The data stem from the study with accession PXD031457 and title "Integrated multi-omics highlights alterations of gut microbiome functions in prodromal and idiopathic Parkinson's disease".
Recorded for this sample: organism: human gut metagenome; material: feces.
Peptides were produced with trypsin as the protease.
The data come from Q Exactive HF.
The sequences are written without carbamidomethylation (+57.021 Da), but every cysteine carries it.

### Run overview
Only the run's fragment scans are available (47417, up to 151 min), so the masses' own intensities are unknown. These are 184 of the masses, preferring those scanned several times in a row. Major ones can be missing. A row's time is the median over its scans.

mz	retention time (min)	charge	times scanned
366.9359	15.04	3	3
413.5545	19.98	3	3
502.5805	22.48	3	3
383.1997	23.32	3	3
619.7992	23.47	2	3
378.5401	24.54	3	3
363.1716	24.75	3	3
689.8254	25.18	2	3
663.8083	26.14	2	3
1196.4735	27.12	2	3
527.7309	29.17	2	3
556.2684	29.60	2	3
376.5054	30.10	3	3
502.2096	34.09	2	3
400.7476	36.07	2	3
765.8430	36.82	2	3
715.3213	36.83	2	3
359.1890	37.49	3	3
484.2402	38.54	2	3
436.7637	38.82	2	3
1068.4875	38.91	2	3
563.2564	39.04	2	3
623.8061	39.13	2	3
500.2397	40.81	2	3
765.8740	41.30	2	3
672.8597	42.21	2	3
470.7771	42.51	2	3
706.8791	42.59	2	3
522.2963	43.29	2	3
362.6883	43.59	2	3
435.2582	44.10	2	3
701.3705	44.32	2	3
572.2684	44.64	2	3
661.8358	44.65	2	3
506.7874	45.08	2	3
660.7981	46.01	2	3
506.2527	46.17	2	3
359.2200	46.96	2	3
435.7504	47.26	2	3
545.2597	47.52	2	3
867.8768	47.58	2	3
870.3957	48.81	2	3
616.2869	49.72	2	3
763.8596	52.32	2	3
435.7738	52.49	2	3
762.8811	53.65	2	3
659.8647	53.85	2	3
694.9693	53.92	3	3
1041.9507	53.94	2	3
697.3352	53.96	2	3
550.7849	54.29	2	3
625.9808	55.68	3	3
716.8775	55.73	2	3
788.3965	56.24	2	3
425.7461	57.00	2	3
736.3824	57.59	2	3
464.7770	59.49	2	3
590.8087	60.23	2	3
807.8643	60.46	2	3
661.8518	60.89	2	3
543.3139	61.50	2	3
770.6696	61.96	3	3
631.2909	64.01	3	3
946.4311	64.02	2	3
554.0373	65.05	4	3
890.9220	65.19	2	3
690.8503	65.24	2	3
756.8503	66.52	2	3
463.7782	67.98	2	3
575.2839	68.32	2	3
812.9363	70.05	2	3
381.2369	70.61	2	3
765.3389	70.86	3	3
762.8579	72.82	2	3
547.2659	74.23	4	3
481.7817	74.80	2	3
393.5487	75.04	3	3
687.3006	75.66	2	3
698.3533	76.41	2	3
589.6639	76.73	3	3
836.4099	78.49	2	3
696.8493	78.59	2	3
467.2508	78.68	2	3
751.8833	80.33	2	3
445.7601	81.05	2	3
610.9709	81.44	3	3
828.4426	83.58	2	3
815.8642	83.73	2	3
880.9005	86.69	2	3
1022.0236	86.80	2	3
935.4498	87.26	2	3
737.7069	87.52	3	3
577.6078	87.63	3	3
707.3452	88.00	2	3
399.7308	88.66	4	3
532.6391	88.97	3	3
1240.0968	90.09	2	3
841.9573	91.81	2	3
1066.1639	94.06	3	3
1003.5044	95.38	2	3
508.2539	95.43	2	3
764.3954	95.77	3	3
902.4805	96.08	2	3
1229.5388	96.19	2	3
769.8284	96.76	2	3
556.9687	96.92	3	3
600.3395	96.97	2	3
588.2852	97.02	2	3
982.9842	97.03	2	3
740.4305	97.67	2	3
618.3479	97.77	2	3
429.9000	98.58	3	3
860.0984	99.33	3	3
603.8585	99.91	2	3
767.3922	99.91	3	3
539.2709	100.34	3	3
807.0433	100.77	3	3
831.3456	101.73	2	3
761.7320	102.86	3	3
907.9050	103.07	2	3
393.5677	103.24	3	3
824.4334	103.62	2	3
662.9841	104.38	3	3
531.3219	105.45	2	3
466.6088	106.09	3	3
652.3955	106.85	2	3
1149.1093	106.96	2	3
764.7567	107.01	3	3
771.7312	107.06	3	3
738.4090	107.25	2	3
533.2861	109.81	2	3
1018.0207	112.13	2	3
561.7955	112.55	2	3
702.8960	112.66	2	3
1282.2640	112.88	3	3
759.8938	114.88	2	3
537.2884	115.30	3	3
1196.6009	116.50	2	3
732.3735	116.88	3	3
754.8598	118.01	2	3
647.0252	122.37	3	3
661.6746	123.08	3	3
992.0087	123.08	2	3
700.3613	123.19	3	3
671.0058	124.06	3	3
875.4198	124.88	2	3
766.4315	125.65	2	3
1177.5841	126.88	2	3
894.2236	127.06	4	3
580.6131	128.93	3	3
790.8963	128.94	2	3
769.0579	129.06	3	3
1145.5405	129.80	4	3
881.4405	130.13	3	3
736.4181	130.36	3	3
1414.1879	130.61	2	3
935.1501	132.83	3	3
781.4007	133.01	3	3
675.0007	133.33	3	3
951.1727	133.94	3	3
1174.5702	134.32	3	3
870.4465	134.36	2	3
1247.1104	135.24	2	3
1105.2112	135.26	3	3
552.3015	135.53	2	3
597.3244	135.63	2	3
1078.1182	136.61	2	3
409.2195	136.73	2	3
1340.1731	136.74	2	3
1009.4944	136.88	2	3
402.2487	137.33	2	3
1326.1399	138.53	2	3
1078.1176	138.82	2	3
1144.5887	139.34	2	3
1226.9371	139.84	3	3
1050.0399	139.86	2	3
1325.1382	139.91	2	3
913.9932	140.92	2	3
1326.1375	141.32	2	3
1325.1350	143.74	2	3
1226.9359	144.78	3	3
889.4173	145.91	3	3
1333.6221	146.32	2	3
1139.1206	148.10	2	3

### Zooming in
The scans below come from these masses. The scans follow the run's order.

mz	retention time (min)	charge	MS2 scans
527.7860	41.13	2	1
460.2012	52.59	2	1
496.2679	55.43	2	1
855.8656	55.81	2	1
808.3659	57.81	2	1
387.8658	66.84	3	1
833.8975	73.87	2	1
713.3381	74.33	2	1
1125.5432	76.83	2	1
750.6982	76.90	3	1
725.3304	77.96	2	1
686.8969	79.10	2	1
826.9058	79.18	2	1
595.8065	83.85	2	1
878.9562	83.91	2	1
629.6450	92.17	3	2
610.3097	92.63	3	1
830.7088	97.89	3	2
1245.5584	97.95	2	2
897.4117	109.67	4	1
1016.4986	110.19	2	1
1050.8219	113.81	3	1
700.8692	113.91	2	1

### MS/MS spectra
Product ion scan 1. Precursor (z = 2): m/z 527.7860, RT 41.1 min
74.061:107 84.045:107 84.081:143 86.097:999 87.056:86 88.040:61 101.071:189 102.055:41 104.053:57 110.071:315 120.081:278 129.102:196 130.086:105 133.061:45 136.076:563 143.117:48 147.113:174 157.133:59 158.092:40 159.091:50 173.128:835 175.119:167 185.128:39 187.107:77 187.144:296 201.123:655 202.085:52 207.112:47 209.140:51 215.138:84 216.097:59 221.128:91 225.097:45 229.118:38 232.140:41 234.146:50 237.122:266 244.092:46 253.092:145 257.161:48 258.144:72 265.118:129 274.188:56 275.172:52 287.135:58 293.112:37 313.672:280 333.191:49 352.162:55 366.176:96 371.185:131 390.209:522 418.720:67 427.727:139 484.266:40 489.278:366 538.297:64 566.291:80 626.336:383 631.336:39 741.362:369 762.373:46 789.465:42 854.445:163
Matched peaks:
175.119: y1 +R
232.140: y2 +G
333.191: y3 +T
390.209: y4 +G
489.278: y5 +V
626.336: y6 +H
313.672: y6^2
854.445: y8 +VE
427.727: y8^2
484.266: y9^2 +I
201.123: b2 +SI
566.291: b5 +VEH
158.092: y1-NH3
418.720: y8-H2O^2
173.128: a2
538.297: a5
216.097: int(GTG)
229.118: int(VE)
258.144: int(VGT)
366.176: int(VEH)
74.061: imm T
84.045: imm E-H2O
86.097: imm L/I
102.055: imm E
110.071: imm H
Peptide candidates: {"SIVEHVGTGR": "99%"}

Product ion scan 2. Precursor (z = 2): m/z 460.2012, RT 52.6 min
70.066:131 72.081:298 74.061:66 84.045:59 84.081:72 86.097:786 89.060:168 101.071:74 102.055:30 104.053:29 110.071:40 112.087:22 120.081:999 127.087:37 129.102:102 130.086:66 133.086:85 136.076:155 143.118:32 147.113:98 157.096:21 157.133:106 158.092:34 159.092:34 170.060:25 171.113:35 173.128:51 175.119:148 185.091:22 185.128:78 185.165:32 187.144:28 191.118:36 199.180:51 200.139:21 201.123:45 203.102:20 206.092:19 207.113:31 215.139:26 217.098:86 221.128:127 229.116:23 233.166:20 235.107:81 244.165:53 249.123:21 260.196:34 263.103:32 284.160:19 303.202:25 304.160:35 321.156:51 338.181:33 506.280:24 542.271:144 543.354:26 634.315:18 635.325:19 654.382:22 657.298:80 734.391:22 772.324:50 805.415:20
Matched peaks:
175.119: y1 +R
338.181: y2 +Y
542.271: y4 +GF
657.298: y5 +D
772.324: y6 +D
263.103: b2 +FD
158.092: y1-NH3
321.156: y2-NH3
235.107: a2
112.087: imm R-NH3
120.081: imm F
136.076: imm Y
Peptide candidates: {"FDDGFYR": "99%"}

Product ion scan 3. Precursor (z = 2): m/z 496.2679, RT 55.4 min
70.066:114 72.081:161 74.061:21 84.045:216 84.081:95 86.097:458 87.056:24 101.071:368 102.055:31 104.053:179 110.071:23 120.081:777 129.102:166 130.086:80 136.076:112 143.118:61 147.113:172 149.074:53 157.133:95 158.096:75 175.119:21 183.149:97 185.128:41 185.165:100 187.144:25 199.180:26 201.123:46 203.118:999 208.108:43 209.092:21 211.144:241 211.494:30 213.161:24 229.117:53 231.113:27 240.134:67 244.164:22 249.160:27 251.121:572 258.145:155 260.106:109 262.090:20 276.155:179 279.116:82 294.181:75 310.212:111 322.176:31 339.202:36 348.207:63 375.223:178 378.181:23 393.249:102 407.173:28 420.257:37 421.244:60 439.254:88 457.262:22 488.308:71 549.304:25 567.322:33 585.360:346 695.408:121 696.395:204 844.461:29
Matched peaks:
147.113: y1 +K
276.155: y2 +E
375.223: y3 +V
488.308: y4 +L
585.360: y5 +P
844.461: y7 +MQ
279.116: b2 +FM
407.173: b3 +Q
129.102: y1-H2O
130.086: y1-NH3
258.145: y2-H2O
695.408: y6-H2O
696.395: y6-NH3
348.207: y6-H2O^2
251.121: a2
183.149: int(PL-CO)
185.165: int(LV-CO)
201.123: int(VE-CO)
211.144: int(PL)
213.161: int(LV)
229.117: int(VE)
260.106: int(MQ)
310.212: int(PLV)
339.202: int(QPL)
439.254: int(PLVE)
70.066: imm P
72.081: imm V
84.045: imm E-H2O
84.081: imm K-NH3
86.097: imm L/I
101.071: imm Q
102.055: imm E
104.053: imm M
120.081: imm F
Peptide candidates: {"FMQPLVEK": "99%"}

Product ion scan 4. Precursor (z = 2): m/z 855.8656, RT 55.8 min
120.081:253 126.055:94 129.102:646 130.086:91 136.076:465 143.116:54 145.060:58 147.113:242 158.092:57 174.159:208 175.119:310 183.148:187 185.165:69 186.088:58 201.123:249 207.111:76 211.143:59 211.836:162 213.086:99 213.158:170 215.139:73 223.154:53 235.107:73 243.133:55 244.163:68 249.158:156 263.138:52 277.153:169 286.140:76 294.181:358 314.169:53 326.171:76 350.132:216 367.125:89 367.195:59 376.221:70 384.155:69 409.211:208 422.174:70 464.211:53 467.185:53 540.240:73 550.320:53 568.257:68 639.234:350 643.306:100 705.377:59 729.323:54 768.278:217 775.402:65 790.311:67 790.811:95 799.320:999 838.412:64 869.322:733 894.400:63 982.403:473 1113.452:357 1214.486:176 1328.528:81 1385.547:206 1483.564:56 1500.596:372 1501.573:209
Matched peaks: -
Peptide candidates: none found

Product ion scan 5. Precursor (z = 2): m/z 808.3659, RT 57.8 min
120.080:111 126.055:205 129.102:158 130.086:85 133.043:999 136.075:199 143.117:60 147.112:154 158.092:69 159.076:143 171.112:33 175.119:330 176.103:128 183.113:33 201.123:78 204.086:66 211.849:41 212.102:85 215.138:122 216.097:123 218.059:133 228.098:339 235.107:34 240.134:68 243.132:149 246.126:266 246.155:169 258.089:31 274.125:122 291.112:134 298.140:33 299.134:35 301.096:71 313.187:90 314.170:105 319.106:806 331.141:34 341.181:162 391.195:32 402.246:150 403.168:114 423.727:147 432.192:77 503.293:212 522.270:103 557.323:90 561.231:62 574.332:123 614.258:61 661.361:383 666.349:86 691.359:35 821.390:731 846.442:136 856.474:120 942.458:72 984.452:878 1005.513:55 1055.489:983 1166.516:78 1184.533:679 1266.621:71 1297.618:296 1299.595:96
Matched peaks:
175.119: y1 +R
246.155: y2 +A
402.246: y4 +GV
503.293: y5 +T
574.332: y6 +A
661.361: y7 +S
821.390: y8 +C
984.452: y9 +Y
1055.489: y10 +A
1184.533: y11 +E
1297.618: y12 +L
159.076: b2 +TG
319.106: b3 +C
432.192: b4 +L
561.231: b5 +E
158.092: y1-NH3
1166.516: y11-H2O
301.096: b3-H2O
614.258: b6-H2O
291.112: a3
143.117: int(VA-CO)
171.112: int(VA)
215.138: int(LE-CO)
218.059: int(GC)
235.107: int(AY)
243.132: int(LE)
314.170: int(LEA)
331.141: int(GCL)
133.043: imm C(cam)
136.075: imm Y
Peptide candidates: {"TGCLEAYCSATGVAR": "99%"}

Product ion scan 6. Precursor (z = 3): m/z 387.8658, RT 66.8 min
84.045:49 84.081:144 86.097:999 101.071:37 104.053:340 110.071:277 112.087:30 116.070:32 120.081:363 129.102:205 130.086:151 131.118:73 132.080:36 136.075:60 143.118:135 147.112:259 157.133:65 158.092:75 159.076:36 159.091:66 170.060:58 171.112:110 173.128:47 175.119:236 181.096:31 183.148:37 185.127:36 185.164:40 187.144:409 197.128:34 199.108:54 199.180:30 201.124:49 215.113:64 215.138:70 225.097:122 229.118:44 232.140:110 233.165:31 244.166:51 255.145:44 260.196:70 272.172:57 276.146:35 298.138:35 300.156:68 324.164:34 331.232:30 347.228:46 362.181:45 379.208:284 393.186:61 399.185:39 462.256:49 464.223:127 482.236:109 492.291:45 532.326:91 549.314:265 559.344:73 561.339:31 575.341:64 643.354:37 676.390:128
Matched peaks:
175.119: y1 +R
232.140: y2 +G
379.208: y3 +F
492.291: y4 +L
549.314: y5 +G
225.097: b2 +HS
324.164: b3 +V
482.236: b5 +SA
158.092: y1-NH3
215.113: y2-NH3
362.181: y3-NH3
393.186: b4-H2O
464.223: b5-H2O
298.138: b6-H2O^2
143.118: int(GL-CO)
159.076: int(SA)
171.112: int(GL)
86.097: imm L/I
104.053: imm M
110.071: imm H
112.087: imm R-NH3
120.081: imm F
Peptide candidates: {"HSVSAMGLFGR": "99%"}

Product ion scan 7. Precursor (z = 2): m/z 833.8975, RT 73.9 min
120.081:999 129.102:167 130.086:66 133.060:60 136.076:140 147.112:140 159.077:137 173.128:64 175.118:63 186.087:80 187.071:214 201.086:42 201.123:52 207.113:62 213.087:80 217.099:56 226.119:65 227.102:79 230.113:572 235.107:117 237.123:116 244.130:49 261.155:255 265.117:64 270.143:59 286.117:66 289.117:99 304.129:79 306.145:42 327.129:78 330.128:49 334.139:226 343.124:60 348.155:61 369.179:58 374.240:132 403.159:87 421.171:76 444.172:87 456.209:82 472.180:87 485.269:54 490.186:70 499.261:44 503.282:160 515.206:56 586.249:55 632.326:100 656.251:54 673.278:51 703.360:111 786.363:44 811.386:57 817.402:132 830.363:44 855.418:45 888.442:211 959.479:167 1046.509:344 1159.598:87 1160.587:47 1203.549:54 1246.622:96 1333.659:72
Matched peaks:
147.112: y1 +K
261.155: y2 +N
374.240: y3 +I
503.282: y4 +E
632.326: y5 +E
703.360: y6 +A
817.402: y7 +N
888.442: y8 +A
959.479: y9 +A
1046.509: y10 +S
1159.598: y11 +L
1246.622: y12 +S
1333.659: y13 +S
187.071: b2 +DA
334.139: b3 +F
421.171: b4 +S
129.102: y1-H2O
130.086: y1-NH3
244.130: y2-NH3
485.269: y4-H2O
403.159: b4-H2O
159.077: a2
306.145: a3
173.128: int(SL-CO)
186.087: int(AN)
201.086: int(AE)
201.123: int(SL)
207.113: int(FS-CO)
217.099: int(FS-H2O)
230.113: int(SAA)
235.107: int(FS)
330.128: int(AEE)
444.172: int(NAEE)
120.081: imm F
Peptide candidates: {"DAFSSLSAANAEEINK": "99%"}

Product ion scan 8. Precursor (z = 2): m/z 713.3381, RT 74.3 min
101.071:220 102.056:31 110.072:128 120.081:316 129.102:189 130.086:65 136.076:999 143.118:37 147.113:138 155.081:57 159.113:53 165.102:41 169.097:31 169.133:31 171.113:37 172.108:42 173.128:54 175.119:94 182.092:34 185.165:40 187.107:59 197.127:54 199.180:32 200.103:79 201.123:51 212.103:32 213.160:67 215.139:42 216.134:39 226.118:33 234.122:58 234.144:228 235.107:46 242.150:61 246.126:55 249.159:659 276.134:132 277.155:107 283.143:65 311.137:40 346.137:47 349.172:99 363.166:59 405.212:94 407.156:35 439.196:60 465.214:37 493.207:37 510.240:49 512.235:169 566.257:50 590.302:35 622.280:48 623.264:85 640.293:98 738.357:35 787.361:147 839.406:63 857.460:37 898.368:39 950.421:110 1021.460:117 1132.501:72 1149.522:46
Matched peaks:
147.113: y1 +K
234.144: y2 +S
349.172: y3 +D
512.235: y4 +Y
640.293: y5 +Q
787.361: y6 +F
950.421: y7 +Y
1021.460: y8 +A
1149.522: y9 +Q
277.155: b2 +YI
405.212: b3 +Q
129.102: y1-H2O
130.086: y1-NH3
216.134: y2-H2O
623.264: y5-NH3
1132.501: y9-NH3
566.257: y9-H2O^2
622.280: b5-NH3
249.159: a2
172.108: int(QA-CO)
200.103: int(QA)
235.107: int(AY)
242.150: int(IQ)
276.134: int(FQ)
283.143: int(YF-CO)
311.137: int(YF)
363.166: int(QAY)
407.156: int(QYD)
439.196: int(YFQ)
101.071: imm Q
120.081: imm F
136.076: imm Y
Peptide candidates: {"YIQAYFQYDSK": "99%"}

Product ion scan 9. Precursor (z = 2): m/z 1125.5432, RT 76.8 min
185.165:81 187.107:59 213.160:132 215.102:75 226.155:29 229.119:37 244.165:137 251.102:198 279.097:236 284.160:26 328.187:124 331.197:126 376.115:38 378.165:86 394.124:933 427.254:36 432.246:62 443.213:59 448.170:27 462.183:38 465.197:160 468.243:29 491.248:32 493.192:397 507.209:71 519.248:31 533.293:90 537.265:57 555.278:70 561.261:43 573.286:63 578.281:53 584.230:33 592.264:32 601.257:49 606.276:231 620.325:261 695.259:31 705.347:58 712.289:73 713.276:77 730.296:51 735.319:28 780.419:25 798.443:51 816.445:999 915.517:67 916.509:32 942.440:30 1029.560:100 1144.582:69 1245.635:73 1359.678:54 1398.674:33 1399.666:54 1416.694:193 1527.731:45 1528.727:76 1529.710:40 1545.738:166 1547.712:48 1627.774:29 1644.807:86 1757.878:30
Matched peaks:
244.165: y2 +PK
331.197: y3 +S
432.246: y4 +T
533.293: y5 +T
620.325: y6 +S
816.445: y8 +PV
915.517: y9 +V
1029.560: y10 +N
1144.582: y11 +D
1245.635: y12 +T
1359.678: y13 +N
1416.694: y14 +G
1545.738: y15 +E
1644.807: y16 +V
1757.878: y17 +L
279.097: b2 +DY
394.124: b3 +D
493.192: b4 +V
606.276: b5 +L
705.347: b6 +V
226.155: y2-H2O
1398.674: y14-H2O
1399.666: y14-NH3
1527.731: y15-H2O
1627.774: y16-NH3
376.115: b3-H2O
251.102: a2
465.197: a4
578.281: a5
185.165: int(VL-CO)
187.107: int(VS)
213.160: int(VL)
215.102: int(DV)
229.119: int(VE)
284.160: int(PVS)
328.187: int(DVL)
378.165: int(YDV)
427.254: int(DVLV)
491.248: int(YDVL)
573.286: int(PVSTTS)
1528.727: y15-H2O 13C
Peptide candidates: {"DYDVLVEGNTDNVPVSTTSPK": "99%"}

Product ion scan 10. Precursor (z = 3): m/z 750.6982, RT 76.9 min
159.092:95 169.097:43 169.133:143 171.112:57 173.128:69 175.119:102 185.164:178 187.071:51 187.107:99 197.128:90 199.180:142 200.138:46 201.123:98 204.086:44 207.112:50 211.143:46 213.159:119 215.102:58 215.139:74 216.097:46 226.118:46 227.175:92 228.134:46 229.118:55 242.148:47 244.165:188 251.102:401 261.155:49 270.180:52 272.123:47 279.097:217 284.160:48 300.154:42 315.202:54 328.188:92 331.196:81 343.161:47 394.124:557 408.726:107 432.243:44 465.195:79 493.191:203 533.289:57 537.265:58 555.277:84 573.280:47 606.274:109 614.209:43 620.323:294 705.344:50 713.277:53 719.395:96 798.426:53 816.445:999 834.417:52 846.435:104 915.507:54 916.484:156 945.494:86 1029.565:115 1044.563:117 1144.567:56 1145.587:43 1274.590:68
The same neutral mass as scan 9, at another charge and at about the same time. Shared peaks include that scan's y2, y3, y4, y5, y6, y8, y9 and y10.
Matched peaks:
244.165: y2 +PK
331.196: y3 +S
432.243: y4 +T
533.289: y5 +T
620.323: y6 +S
719.395: y7 +V
816.445: y8 +P
408.726: y8^2
915.507: y9 +V
1029.565: y10 +N
279.097: b2 +DY
394.124: b3 +D
493.191: b4 +V
606.274: b5 +L
705.344: b6 +V
798.426: y8-H2O
251.102: a2
465.195: a4
169.097: int(VS-H2O)
169.133: int(VP-CO)
185.164: int(VL-CO)
187.071: int(EG)
187.107: int(VS)
197.128: int(VP)
201.123: int(VE-CO)
213.159: int(VL)
215.102: int(DV)
216.097: int(NT)
229.118: int(VE)
284.160: int(PVS)
328.188: int(DVL)
Peptide candidates: {"DYDVLVEGNTDNVPVSTTSPK": "99%"}

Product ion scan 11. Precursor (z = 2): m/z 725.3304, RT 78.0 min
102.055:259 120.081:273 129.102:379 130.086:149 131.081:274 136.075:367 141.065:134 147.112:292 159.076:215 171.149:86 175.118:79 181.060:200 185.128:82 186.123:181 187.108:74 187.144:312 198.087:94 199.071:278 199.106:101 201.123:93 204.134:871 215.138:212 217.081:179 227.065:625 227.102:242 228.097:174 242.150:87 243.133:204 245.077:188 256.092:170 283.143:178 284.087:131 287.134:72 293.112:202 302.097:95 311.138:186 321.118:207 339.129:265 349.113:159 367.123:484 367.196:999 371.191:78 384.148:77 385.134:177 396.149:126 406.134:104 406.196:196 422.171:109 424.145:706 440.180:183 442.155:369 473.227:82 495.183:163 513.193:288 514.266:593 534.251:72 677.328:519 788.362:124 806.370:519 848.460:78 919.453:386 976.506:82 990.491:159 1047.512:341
Matched peaks:
147.112: y1 +K
204.134: y2 +G
367.196: y3 +Y
514.266: y4 +F
677.328: y5 +Y
806.370: y6 +E
919.453: y7 +I
990.491: y8 +A
1047.512: y9 +G
245.077: b2 +ED
302.097: b3 +G
129.102: y1-H2O
130.086: y1-NH3
186.123: y2-H2O
187.108: y2-NH3
788.362: y6-H2O
227.065: b2-H2O
284.087: b3-H2O
385.134: b4-H2O
442.155: b5-H2O
513.193: b6-H2O
102.055: a1
217.081: a2
131.081: int(GT-CO)
141.065: int(GT-H2O)
159.076: int(GT)
185.128: int(AI)
215.138: int(IE-CO)
242.150: int(GAI)
243.133: int(IE)
283.143: int(YF-CO)
287.134: int(GTGA)
293.112: int(EY)
311.138: int(YF)
371.191: int(GAIE)
406.196: int(IEY)
422.171: int(EYF-H2O)
440.180: int(EYF)
120.081: imm F
136.075: imm Y
Peptide candidates: {"EDGTGAIEYFYGK": "99%"}

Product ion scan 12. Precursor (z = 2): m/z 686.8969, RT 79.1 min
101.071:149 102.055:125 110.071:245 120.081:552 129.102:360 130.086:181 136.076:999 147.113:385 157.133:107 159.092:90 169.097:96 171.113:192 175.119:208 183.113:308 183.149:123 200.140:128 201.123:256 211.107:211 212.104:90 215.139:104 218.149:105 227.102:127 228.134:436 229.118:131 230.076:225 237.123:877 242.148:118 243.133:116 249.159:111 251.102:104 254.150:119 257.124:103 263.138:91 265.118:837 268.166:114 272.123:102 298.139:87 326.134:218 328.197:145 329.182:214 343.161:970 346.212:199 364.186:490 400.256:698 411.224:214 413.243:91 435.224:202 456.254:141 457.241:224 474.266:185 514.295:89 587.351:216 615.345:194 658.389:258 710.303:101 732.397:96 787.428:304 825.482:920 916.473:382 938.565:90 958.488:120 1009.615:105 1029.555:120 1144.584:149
Matched peaks:
147.113: y1 +K
400.256: y4 +PGV
514.295: y5 +N
615.345: y6 +T
825.482: y8 +PI
413.243: y8^2
938.565: y9 +L
265.118: b2 +TY
364.186: b3 +V
435.224: b4 +A
129.102: y1-H2O
130.086: y1-NH3
237.123: a2
254.150: int(PGV)
329.182: int(ITN)
136.076: imm Y
Peptide candidates: {"TYVALPITNPGVK": "99%"}
Likely interfering peptide: LNDLEEALQQAK/2 at m/z 686.36, with y2 218.149, b2 228.134, b3 343.161, y4 474.266, y5 587.351, y6 658.389, y7 787.428, y8 916.473, y9 1029.555, y10 1144.584

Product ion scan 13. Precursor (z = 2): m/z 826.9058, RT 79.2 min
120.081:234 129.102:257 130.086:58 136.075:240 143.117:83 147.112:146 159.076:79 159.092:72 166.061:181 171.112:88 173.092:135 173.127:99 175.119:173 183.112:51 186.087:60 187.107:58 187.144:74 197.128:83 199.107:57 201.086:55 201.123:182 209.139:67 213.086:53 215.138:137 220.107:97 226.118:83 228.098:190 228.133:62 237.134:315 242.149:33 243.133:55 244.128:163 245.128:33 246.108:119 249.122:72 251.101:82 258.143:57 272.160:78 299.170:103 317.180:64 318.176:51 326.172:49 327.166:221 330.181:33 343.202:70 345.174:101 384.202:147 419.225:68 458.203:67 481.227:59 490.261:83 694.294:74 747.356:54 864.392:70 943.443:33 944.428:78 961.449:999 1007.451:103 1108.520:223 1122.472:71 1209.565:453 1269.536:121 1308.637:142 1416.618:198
Matched peaks:
175.119: y1 +R
694.294: y6
864.392: y8 +GL
961.449: y9 +P
481.227: y9^2
1108.520: y10 +F
1209.565: y11 +T
1308.637: y12 +V
159.076: b2 +TG
246.108: b3 +S
345.174: b4 +V
943.443: y9-H2O
944.428: y9-NH3
228.098: b3-H2O
327.166: b4-H2O
317.180: a4
143.117: int(GL-CO)
171.112: int(GL)
173.127: int(VT-CO)
183.112: int(VT-H2O)
186.087: int(NA)
187.107: int(SV)
201.123: int(VT)
226.118: int(GSV-H2O)
244.128: int(GSV)
245.128: int(FP)
249.122: int(TF)
258.143: int(GLS)
120.081: imm F
Peptide candidates: {"TGSVVTFPGLSNACSR": "99%"}

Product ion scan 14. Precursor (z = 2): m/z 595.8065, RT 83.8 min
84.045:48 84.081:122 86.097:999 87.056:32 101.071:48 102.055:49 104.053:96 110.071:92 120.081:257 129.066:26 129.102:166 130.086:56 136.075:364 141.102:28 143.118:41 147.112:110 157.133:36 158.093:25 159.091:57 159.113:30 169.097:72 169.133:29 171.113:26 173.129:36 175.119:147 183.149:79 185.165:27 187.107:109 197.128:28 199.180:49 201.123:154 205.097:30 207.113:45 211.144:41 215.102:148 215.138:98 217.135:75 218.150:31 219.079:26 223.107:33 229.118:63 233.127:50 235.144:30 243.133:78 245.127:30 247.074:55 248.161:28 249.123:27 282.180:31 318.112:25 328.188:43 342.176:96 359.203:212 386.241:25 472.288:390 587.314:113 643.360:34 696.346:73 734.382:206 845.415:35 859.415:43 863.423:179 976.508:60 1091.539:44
Matched peaks:
175.119: y1 +R
359.203: y3 +PS
472.288: y4 +I
587.314: y5 +D
734.382: y6 +F
863.423: y7 +E
976.508: y8 +I
1091.539: y9 +D
215.102: b2 +VD
328.188: b3 +I
158.093: y1-NH3
245.127: y2-NH3
342.176: y3-NH3
845.415: y7-H2O
187.107: a2
183.149: int(IP-CO)
201.123: int(DI-CO)
211.144: int(IP)
215.138: int(IE-CO)
229.118: int(DI)
243.133: int(IE)
84.045: imm E-H2O
86.097: imm L/I
102.055: imm E
120.081: imm F
Peptide candidates: {"VDIEFDIPSR": "99%"}

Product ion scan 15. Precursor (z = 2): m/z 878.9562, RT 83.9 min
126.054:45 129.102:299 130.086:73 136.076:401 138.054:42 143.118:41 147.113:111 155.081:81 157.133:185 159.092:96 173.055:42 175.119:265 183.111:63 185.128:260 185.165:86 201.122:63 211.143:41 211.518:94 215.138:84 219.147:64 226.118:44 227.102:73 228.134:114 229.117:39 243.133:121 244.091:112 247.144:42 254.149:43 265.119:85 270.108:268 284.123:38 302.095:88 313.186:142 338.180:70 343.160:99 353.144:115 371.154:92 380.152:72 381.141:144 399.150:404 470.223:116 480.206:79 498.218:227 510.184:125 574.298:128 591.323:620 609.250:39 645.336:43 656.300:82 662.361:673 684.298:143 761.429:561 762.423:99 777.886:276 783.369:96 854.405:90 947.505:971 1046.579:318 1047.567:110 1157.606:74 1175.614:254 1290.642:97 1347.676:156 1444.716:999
Matched peaks:
175.119: y1 +R
338.180: y2 +Y
591.323: y5 +PGV
662.361: y6 +A
761.429: y7 +V
947.505: y8 +W
1046.579: y9 +V
1175.614: y10 +E
1290.642: y11 +D
1347.676: y12 +G
1444.716: y13 +P
185.128: b2 +IA
313.186: b3 +Q
574.298: y5-NH3
645.336: y6-NH3
1157.606: y10-H2O
777.886: y14-H2O^2
157.133: a2
155.081: int(PG)
173.055: int(GD)
201.122: int(EV-CO)
226.118: int(QP)
229.117: int(EV)
254.149: int(PGV)
270.108: int(PGD)
302.095: int(GDE)
399.150: int(PGDE)
498.218: int(PGDEV)
684.298: int(PGDEVW)
136.076: imm Y
159.092: imm W
Peptide candidates: {"IAQPGDEVWVAPGVYR": "99%"}

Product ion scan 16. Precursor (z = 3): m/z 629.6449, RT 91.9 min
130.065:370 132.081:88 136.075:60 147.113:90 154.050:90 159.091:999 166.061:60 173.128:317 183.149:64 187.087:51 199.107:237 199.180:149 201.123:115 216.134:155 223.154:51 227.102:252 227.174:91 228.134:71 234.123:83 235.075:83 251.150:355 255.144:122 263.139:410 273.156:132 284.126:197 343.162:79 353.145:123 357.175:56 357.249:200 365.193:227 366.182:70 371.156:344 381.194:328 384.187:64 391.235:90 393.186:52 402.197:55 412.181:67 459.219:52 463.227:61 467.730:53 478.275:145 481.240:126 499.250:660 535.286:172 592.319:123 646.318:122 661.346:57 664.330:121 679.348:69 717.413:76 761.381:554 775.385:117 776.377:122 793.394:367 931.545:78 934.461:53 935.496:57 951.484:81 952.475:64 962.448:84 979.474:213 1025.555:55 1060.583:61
Matched peaks:
263.139: y2 +PF
391.235: y3 +K
535.286: y5 +GS
664.330: y6 +E
761.381: y7 +P
381.194: y7^2
251.150: b2 +LH
365.193: b3 +N
478.275: b4 +L
592.319: b5 +N
679.348: b6 +S
793.394: b7 +N
979.474: b8 +W
646.318: y6-H2O
661.346: b6-H2O
775.385: b7-H2O
962.448: b8-NH3
481.240: b8-H2O^2
223.154: a2
951.484: a8
199.107: int(PE-CO)
216.134: int(SK)
227.102: int(PE)
228.134: int(NL)
255.144: int(GSK-H2O)
273.156: int(GSK)
284.126: int(PEG)
371.156: int(PEGS)
402.197: int(EGSK)
499.250: int(PEGSK)
159.091: imm W
Peptide candidates: {"LHNLNSNWFPEGSKPF": "99%"}

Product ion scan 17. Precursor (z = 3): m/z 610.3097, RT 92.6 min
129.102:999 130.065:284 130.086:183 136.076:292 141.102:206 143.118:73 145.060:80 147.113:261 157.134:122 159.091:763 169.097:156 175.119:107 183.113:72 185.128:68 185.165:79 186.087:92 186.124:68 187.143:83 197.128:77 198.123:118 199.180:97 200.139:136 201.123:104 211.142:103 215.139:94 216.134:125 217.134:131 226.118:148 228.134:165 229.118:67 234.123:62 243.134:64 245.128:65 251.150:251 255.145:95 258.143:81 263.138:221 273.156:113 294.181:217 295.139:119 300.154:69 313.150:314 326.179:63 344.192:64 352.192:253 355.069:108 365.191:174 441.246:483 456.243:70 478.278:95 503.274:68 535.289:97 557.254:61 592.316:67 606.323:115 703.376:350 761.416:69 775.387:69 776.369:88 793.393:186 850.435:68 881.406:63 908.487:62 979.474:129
Matched peaks:
263.138: y2 +PF
535.289: y5 +GSK
606.323: y6 +A
703.376: y7 +P
352.192: y7^2
850.435: y8 +F
251.150: b2 +LH
365.191: b3 +N
478.278: b4 +L
592.316: b5 +N
793.393: b7 +SN
979.474: b8 +W
245.128: y2-H2O
775.387: b7-H2O
776.369: b7-NH3
226.118: int(PAG)
255.145: int(GSK-H2O)
273.156: int(GSK)
313.150: int(PAGS)
344.192: int(AGSK)
441.246: int(PAGSK)
159.091: imm W
Peptide candidates: {"LHNLNSNWFPAGSKPF": "99%"}

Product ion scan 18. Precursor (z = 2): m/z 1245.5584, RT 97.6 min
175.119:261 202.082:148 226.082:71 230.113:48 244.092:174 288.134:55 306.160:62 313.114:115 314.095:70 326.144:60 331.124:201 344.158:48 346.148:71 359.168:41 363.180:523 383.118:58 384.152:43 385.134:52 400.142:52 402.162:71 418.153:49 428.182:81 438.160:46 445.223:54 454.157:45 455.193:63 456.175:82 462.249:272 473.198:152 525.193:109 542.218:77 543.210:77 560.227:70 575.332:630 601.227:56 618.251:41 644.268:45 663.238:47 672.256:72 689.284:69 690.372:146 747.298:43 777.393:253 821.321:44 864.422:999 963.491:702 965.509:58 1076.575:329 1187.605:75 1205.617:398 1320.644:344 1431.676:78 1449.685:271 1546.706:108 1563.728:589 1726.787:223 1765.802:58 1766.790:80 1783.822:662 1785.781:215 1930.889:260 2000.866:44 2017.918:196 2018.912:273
Matched peaks:
175.119: y1 +R
306.160: y2 +M
363.180: y3 +G
462.249: y4 +V
575.332: y5 +I
777.393: y7 +SD
864.422: y8 +S
963.491: y9 +V
1076.575: y10 +I
1205.617: y11 +E
1320.644: y12 +D
1449.685: y13 +E
1563.728: y14 +N
1726.787: y15 +Y
1783.822: y16 +G
1930.889: y17 +F
2017.918: y18 +S
230.113: b3 +AAS
344.158: b4 +N
473.198: b5 +E
560.227: b6 +S
445.223: y4-NH3
1187.605: y11-H2O
1431.676: y13-H2O
1546.706: y14-NH3
1765.802: y16-H2O
1766.790: y16-NH3
326.144: b4-H2O
456.175: b5-NH3
542.218: b6-H2O
689.284: b7-H2O
747.298: b8-NH3
202.082: int(SN)
226.082: int(NE-H2O)
244.092: int(NE)
313.114: int(SNE-H2O)
331.124: int(SNE)
402.162: int(ASNE)
418.153: int(SNES)
455.193: int(SFGY)
2018.912: y18 13C
Peptide candidates: {"AASNESFGYNEDEIVSSDIVGMR": "99%"}

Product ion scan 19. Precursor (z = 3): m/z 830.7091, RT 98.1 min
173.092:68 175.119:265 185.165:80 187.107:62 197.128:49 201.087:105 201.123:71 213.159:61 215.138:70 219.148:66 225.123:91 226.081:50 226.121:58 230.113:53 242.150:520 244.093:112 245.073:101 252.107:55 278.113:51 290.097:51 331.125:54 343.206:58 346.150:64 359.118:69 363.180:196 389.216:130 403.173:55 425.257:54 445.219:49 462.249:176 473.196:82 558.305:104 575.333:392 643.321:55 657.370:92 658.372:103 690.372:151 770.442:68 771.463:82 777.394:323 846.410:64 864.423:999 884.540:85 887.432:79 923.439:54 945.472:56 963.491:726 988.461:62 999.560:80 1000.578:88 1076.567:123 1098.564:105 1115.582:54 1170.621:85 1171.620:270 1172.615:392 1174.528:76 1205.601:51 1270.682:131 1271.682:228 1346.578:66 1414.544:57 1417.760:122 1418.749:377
The same neutral mass as scan 18, in a different charge state. Shared peaks include that scan's y3, y4, y5, y7, y8, y9, y10 and y11.
Matched peaks:
175.119: y1 +R
363.180: y3 +GM
462.249: y4 +V
575.333: y5 +I
690.372: y6 +D
777.394: y7 +S
864.423: y8 +S
963.491: y9 +V
1076.567: y10 +I
1205.601: y11 +E
1174.528: y21^2
230.113: b3 +AAS
473.196: b5 +NE
1414.544: b13
346.150: y3-NH3
445.219: y4-NH3
558.305: y5-NH3
846.410: y8-H2O
945.472: y9-H2O
185.165: int(IV-CO)
187.107: int(VS)
213.159: int(IV)
226.081: int(NE-H2O)
244.093: int(NE)
278.113: int(YN)
290.097: int(SSD)
331.125: int(SNE)
359.118: int(NED)
Peptide candidates: {"AASNESFGYNEDEIVSSDIVGMR": "99%"}

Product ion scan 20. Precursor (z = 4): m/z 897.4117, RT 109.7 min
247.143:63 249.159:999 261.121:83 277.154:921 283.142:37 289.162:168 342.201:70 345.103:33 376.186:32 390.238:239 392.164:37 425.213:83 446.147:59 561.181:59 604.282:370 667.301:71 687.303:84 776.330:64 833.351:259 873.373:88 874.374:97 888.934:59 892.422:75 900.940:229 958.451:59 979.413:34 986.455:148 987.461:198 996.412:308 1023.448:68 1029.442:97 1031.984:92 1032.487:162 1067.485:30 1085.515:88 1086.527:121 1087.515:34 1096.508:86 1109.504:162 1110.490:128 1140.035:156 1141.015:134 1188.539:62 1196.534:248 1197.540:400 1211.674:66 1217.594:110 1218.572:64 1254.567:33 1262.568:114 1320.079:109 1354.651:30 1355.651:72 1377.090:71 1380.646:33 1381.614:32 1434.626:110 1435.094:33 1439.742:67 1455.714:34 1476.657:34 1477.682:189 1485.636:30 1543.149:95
Matched peaks:
289.162: y2 +NR
604.282: y4 +WE
776.330: y6 +GD
833.351: y7 +G
996.412: y8 +Y
1109.504: y9 +L
1196.534: y10 +S
667.301: y11^2 +H
1434.626: y12 +T
900.940: y15^2 +RPI
958.451: y16^2 +D
1031.984: y17^2 +F
1096.508: y18^2 +E
1140.035: y19^2 +S
1262.568: y21^2 +MN
1320.079: y22^2 +D
1377.090: y23^2 +N
277.154: b2 +LY
390.238: b3 +L
892.422: y15-NH3^2
1087.515: y18-H2O^2
1188.539: y20-NH3^2
249.159: a2
342.201: int(LLD)
345.103: int(DND)
446.147: int(DTDN)
1032.487: y17^2 13C
Peptide candidates: {"LYLLDTDNDMNSEFDRPITHSLYGGDWENR": "99%"}

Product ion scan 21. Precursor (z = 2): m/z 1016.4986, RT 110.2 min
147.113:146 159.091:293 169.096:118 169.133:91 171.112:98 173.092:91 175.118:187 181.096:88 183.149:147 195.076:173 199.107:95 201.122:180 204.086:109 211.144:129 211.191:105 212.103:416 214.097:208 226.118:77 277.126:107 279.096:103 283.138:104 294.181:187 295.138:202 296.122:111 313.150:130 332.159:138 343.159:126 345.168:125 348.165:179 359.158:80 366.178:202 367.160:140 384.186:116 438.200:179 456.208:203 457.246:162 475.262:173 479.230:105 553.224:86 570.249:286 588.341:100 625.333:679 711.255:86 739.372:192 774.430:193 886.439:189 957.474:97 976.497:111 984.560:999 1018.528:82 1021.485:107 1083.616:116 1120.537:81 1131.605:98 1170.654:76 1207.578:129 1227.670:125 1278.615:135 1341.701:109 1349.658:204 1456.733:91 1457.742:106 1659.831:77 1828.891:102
Matched peaks:
147.113: y1 +K
294.181: y2 +F
457.246: y3 +Y
625.333: y5 +PA
739.372: y6 +N
886.439: y7 +F
957.474: y8 +A
1120.537: y9 +Y
1207.578: y10 +S
1278.615: y11 +A
1349.658: y12 +A
212.103: b2 +NP
313.150: b3 +T
384.186: b4 +A
570.249: b6 +AD
195.076: b2-NH3
295.138: b3-H2O
296.122: b3-NH3
366.178: b4-H2O
367.160: b4-NH3
438.200: b5-NH3
553.224: b6-NH3
169.096: int(PA)
171.112: int(PT-CO)
173.092: int(TA)
181.096: int(PT-H2O)
199.107: int(PT)
283.138: int(NPA)
332.159: int(PAY)
359.158: int(TAAD)
456.208: int(PTAAD)
479.230: int(PAYF)
Peptide candidates: {"NPTAADIAASYAFNPAYFK": "99%"}

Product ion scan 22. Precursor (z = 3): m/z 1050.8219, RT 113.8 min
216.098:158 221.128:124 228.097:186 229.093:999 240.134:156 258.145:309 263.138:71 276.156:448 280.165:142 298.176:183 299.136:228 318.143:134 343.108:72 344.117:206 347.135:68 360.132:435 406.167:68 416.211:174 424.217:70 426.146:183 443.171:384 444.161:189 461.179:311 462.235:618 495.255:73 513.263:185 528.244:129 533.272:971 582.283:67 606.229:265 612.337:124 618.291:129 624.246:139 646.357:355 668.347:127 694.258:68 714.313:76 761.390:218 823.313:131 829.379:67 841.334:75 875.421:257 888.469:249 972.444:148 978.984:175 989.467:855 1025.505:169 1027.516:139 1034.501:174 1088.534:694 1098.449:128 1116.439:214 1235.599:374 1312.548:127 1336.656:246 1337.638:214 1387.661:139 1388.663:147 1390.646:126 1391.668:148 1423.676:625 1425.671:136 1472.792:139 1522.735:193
Matched peaks:
276.156: y2 +EK
462.235: y3 +W
533.272: y4 +A
646.357: y5 +I
761.390: y6 +D
875.421: y7 +N
989.467: y8 +N
1088.534: y9 +V
1235.599: y10 +F
1336.656: y11 +T
1423.676: y12 +S
1522.735: y13 +V
229.093: b2 +NN
360.132: b3 +M
461.179: b4 +T
624.246: b5 +Y
1116.439: b10
1312.548: b12 +PV
258.145: y2-H2O
972.444: y8-NH3
1387.661: y26-NH3^2
343.108: b3-NH3
443.171: b4-H2O
444.161: b4-NH3
606.229: b5-H2O
694.258: b6-NH3
841.334: b7-NH3
1098.449: b10-H2O
216.098: int(GSA)
280.165: int(PVT-H2O)
298.176: int(PVT)
299.136: int(NSP)
344.117: int(NND)
347.135: int(NMT)
513.263: int(PVTGSA)
Peptide candidates: {"NNMTYSFGNSPVTGSAVSTFVNNDIAWEK": "99%"}

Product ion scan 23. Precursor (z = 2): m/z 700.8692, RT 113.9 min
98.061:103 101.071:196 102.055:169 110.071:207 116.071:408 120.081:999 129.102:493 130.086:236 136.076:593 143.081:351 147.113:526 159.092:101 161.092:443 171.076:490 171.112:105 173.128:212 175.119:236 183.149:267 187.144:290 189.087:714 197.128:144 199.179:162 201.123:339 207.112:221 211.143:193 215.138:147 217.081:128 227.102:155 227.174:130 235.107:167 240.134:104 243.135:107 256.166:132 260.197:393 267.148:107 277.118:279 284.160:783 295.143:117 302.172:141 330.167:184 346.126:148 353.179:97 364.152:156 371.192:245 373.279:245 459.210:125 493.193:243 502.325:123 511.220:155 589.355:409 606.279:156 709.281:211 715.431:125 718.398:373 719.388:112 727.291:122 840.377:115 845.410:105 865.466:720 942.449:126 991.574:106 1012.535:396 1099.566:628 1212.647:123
Matched peaks:
147.113: y1 +K
260.197: y2 +L
373.279: y3 +I
502.325: y4 +E
589.355: y5 +S
718.398: y6 +E
865.466: y7 +F
1012.535: y8 +F
1099.566: y9 +S
1212.647: y10 +L
189.087: b2 +ST
302.172: b3 +L
129.102: y1-H2O
130.086: y1-NH3
171.076: b2-H2O
284.160: b3-H2O
371.192: b4-H2O
161.092: a2
173.128: int(LS-CO)
187.144: int(TL-CO)
197.128: int(TL-H2O)
199.179: int(IL-CO)
201.123: int(LS)
207.112: int(SF-CO)
215.138: int(TL)
217.081: int(ES)
227.174: int(IL)
235.107: int(SF)
243.135: int(EI)
267.148: int(FF-CO)
277.118: int(FE)
295.143: int(FF)
330.167: int(SEI)
346.126: int(ESE)
364.152: int(FES)
459.210: int(ESEI)
493.193: int(FESE)
511.220: int(SFFE)
102.055: imm E
120.081: imm F
Peptide candidates: {"STLSFFESEILK": "99%"}

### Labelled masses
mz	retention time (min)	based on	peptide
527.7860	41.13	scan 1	SIVEHVGTGR
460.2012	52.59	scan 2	FDDGFYR
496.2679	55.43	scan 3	FMQPLVEK
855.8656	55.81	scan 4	unassigned
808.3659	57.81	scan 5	TGCLEAYCSATGVAR
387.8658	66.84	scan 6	HSVSAMGLFGR
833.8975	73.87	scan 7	DAFSSLSAANAEEINK
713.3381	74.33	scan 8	YIQAYFQYDSK
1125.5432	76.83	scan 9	DYDVLVEGNTDNVPVSTTSPK
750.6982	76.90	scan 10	DYDVLVEGNTDNVPVSTTSPK
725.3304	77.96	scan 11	EDGTGAIEYFYGK
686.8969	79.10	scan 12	TYVALPITNPGVK
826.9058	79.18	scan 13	TGSVVTFPGLSNACSR
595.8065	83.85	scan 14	VDIEFDIPSR
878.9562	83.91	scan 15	IAQPGDEVWVAPGVYR
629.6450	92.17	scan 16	LHNLNSNWFPEGSKPF
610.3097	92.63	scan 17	LHNLNSNWFPAGSKPF
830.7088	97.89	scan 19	AASNESFGYNEDEIVSSDIVGMR
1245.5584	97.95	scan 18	AASNESFGYNEDEIVSSDIVGMR
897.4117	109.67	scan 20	LYLLDTDNDMNSEFDRPITHSLYGGDWENR
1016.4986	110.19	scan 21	NPTAADIAASYAFNPAYFK
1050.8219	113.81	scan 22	NNMTYSFGNSPVTGSAVSTFVNNDIAWEK
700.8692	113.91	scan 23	STLSFFESEILK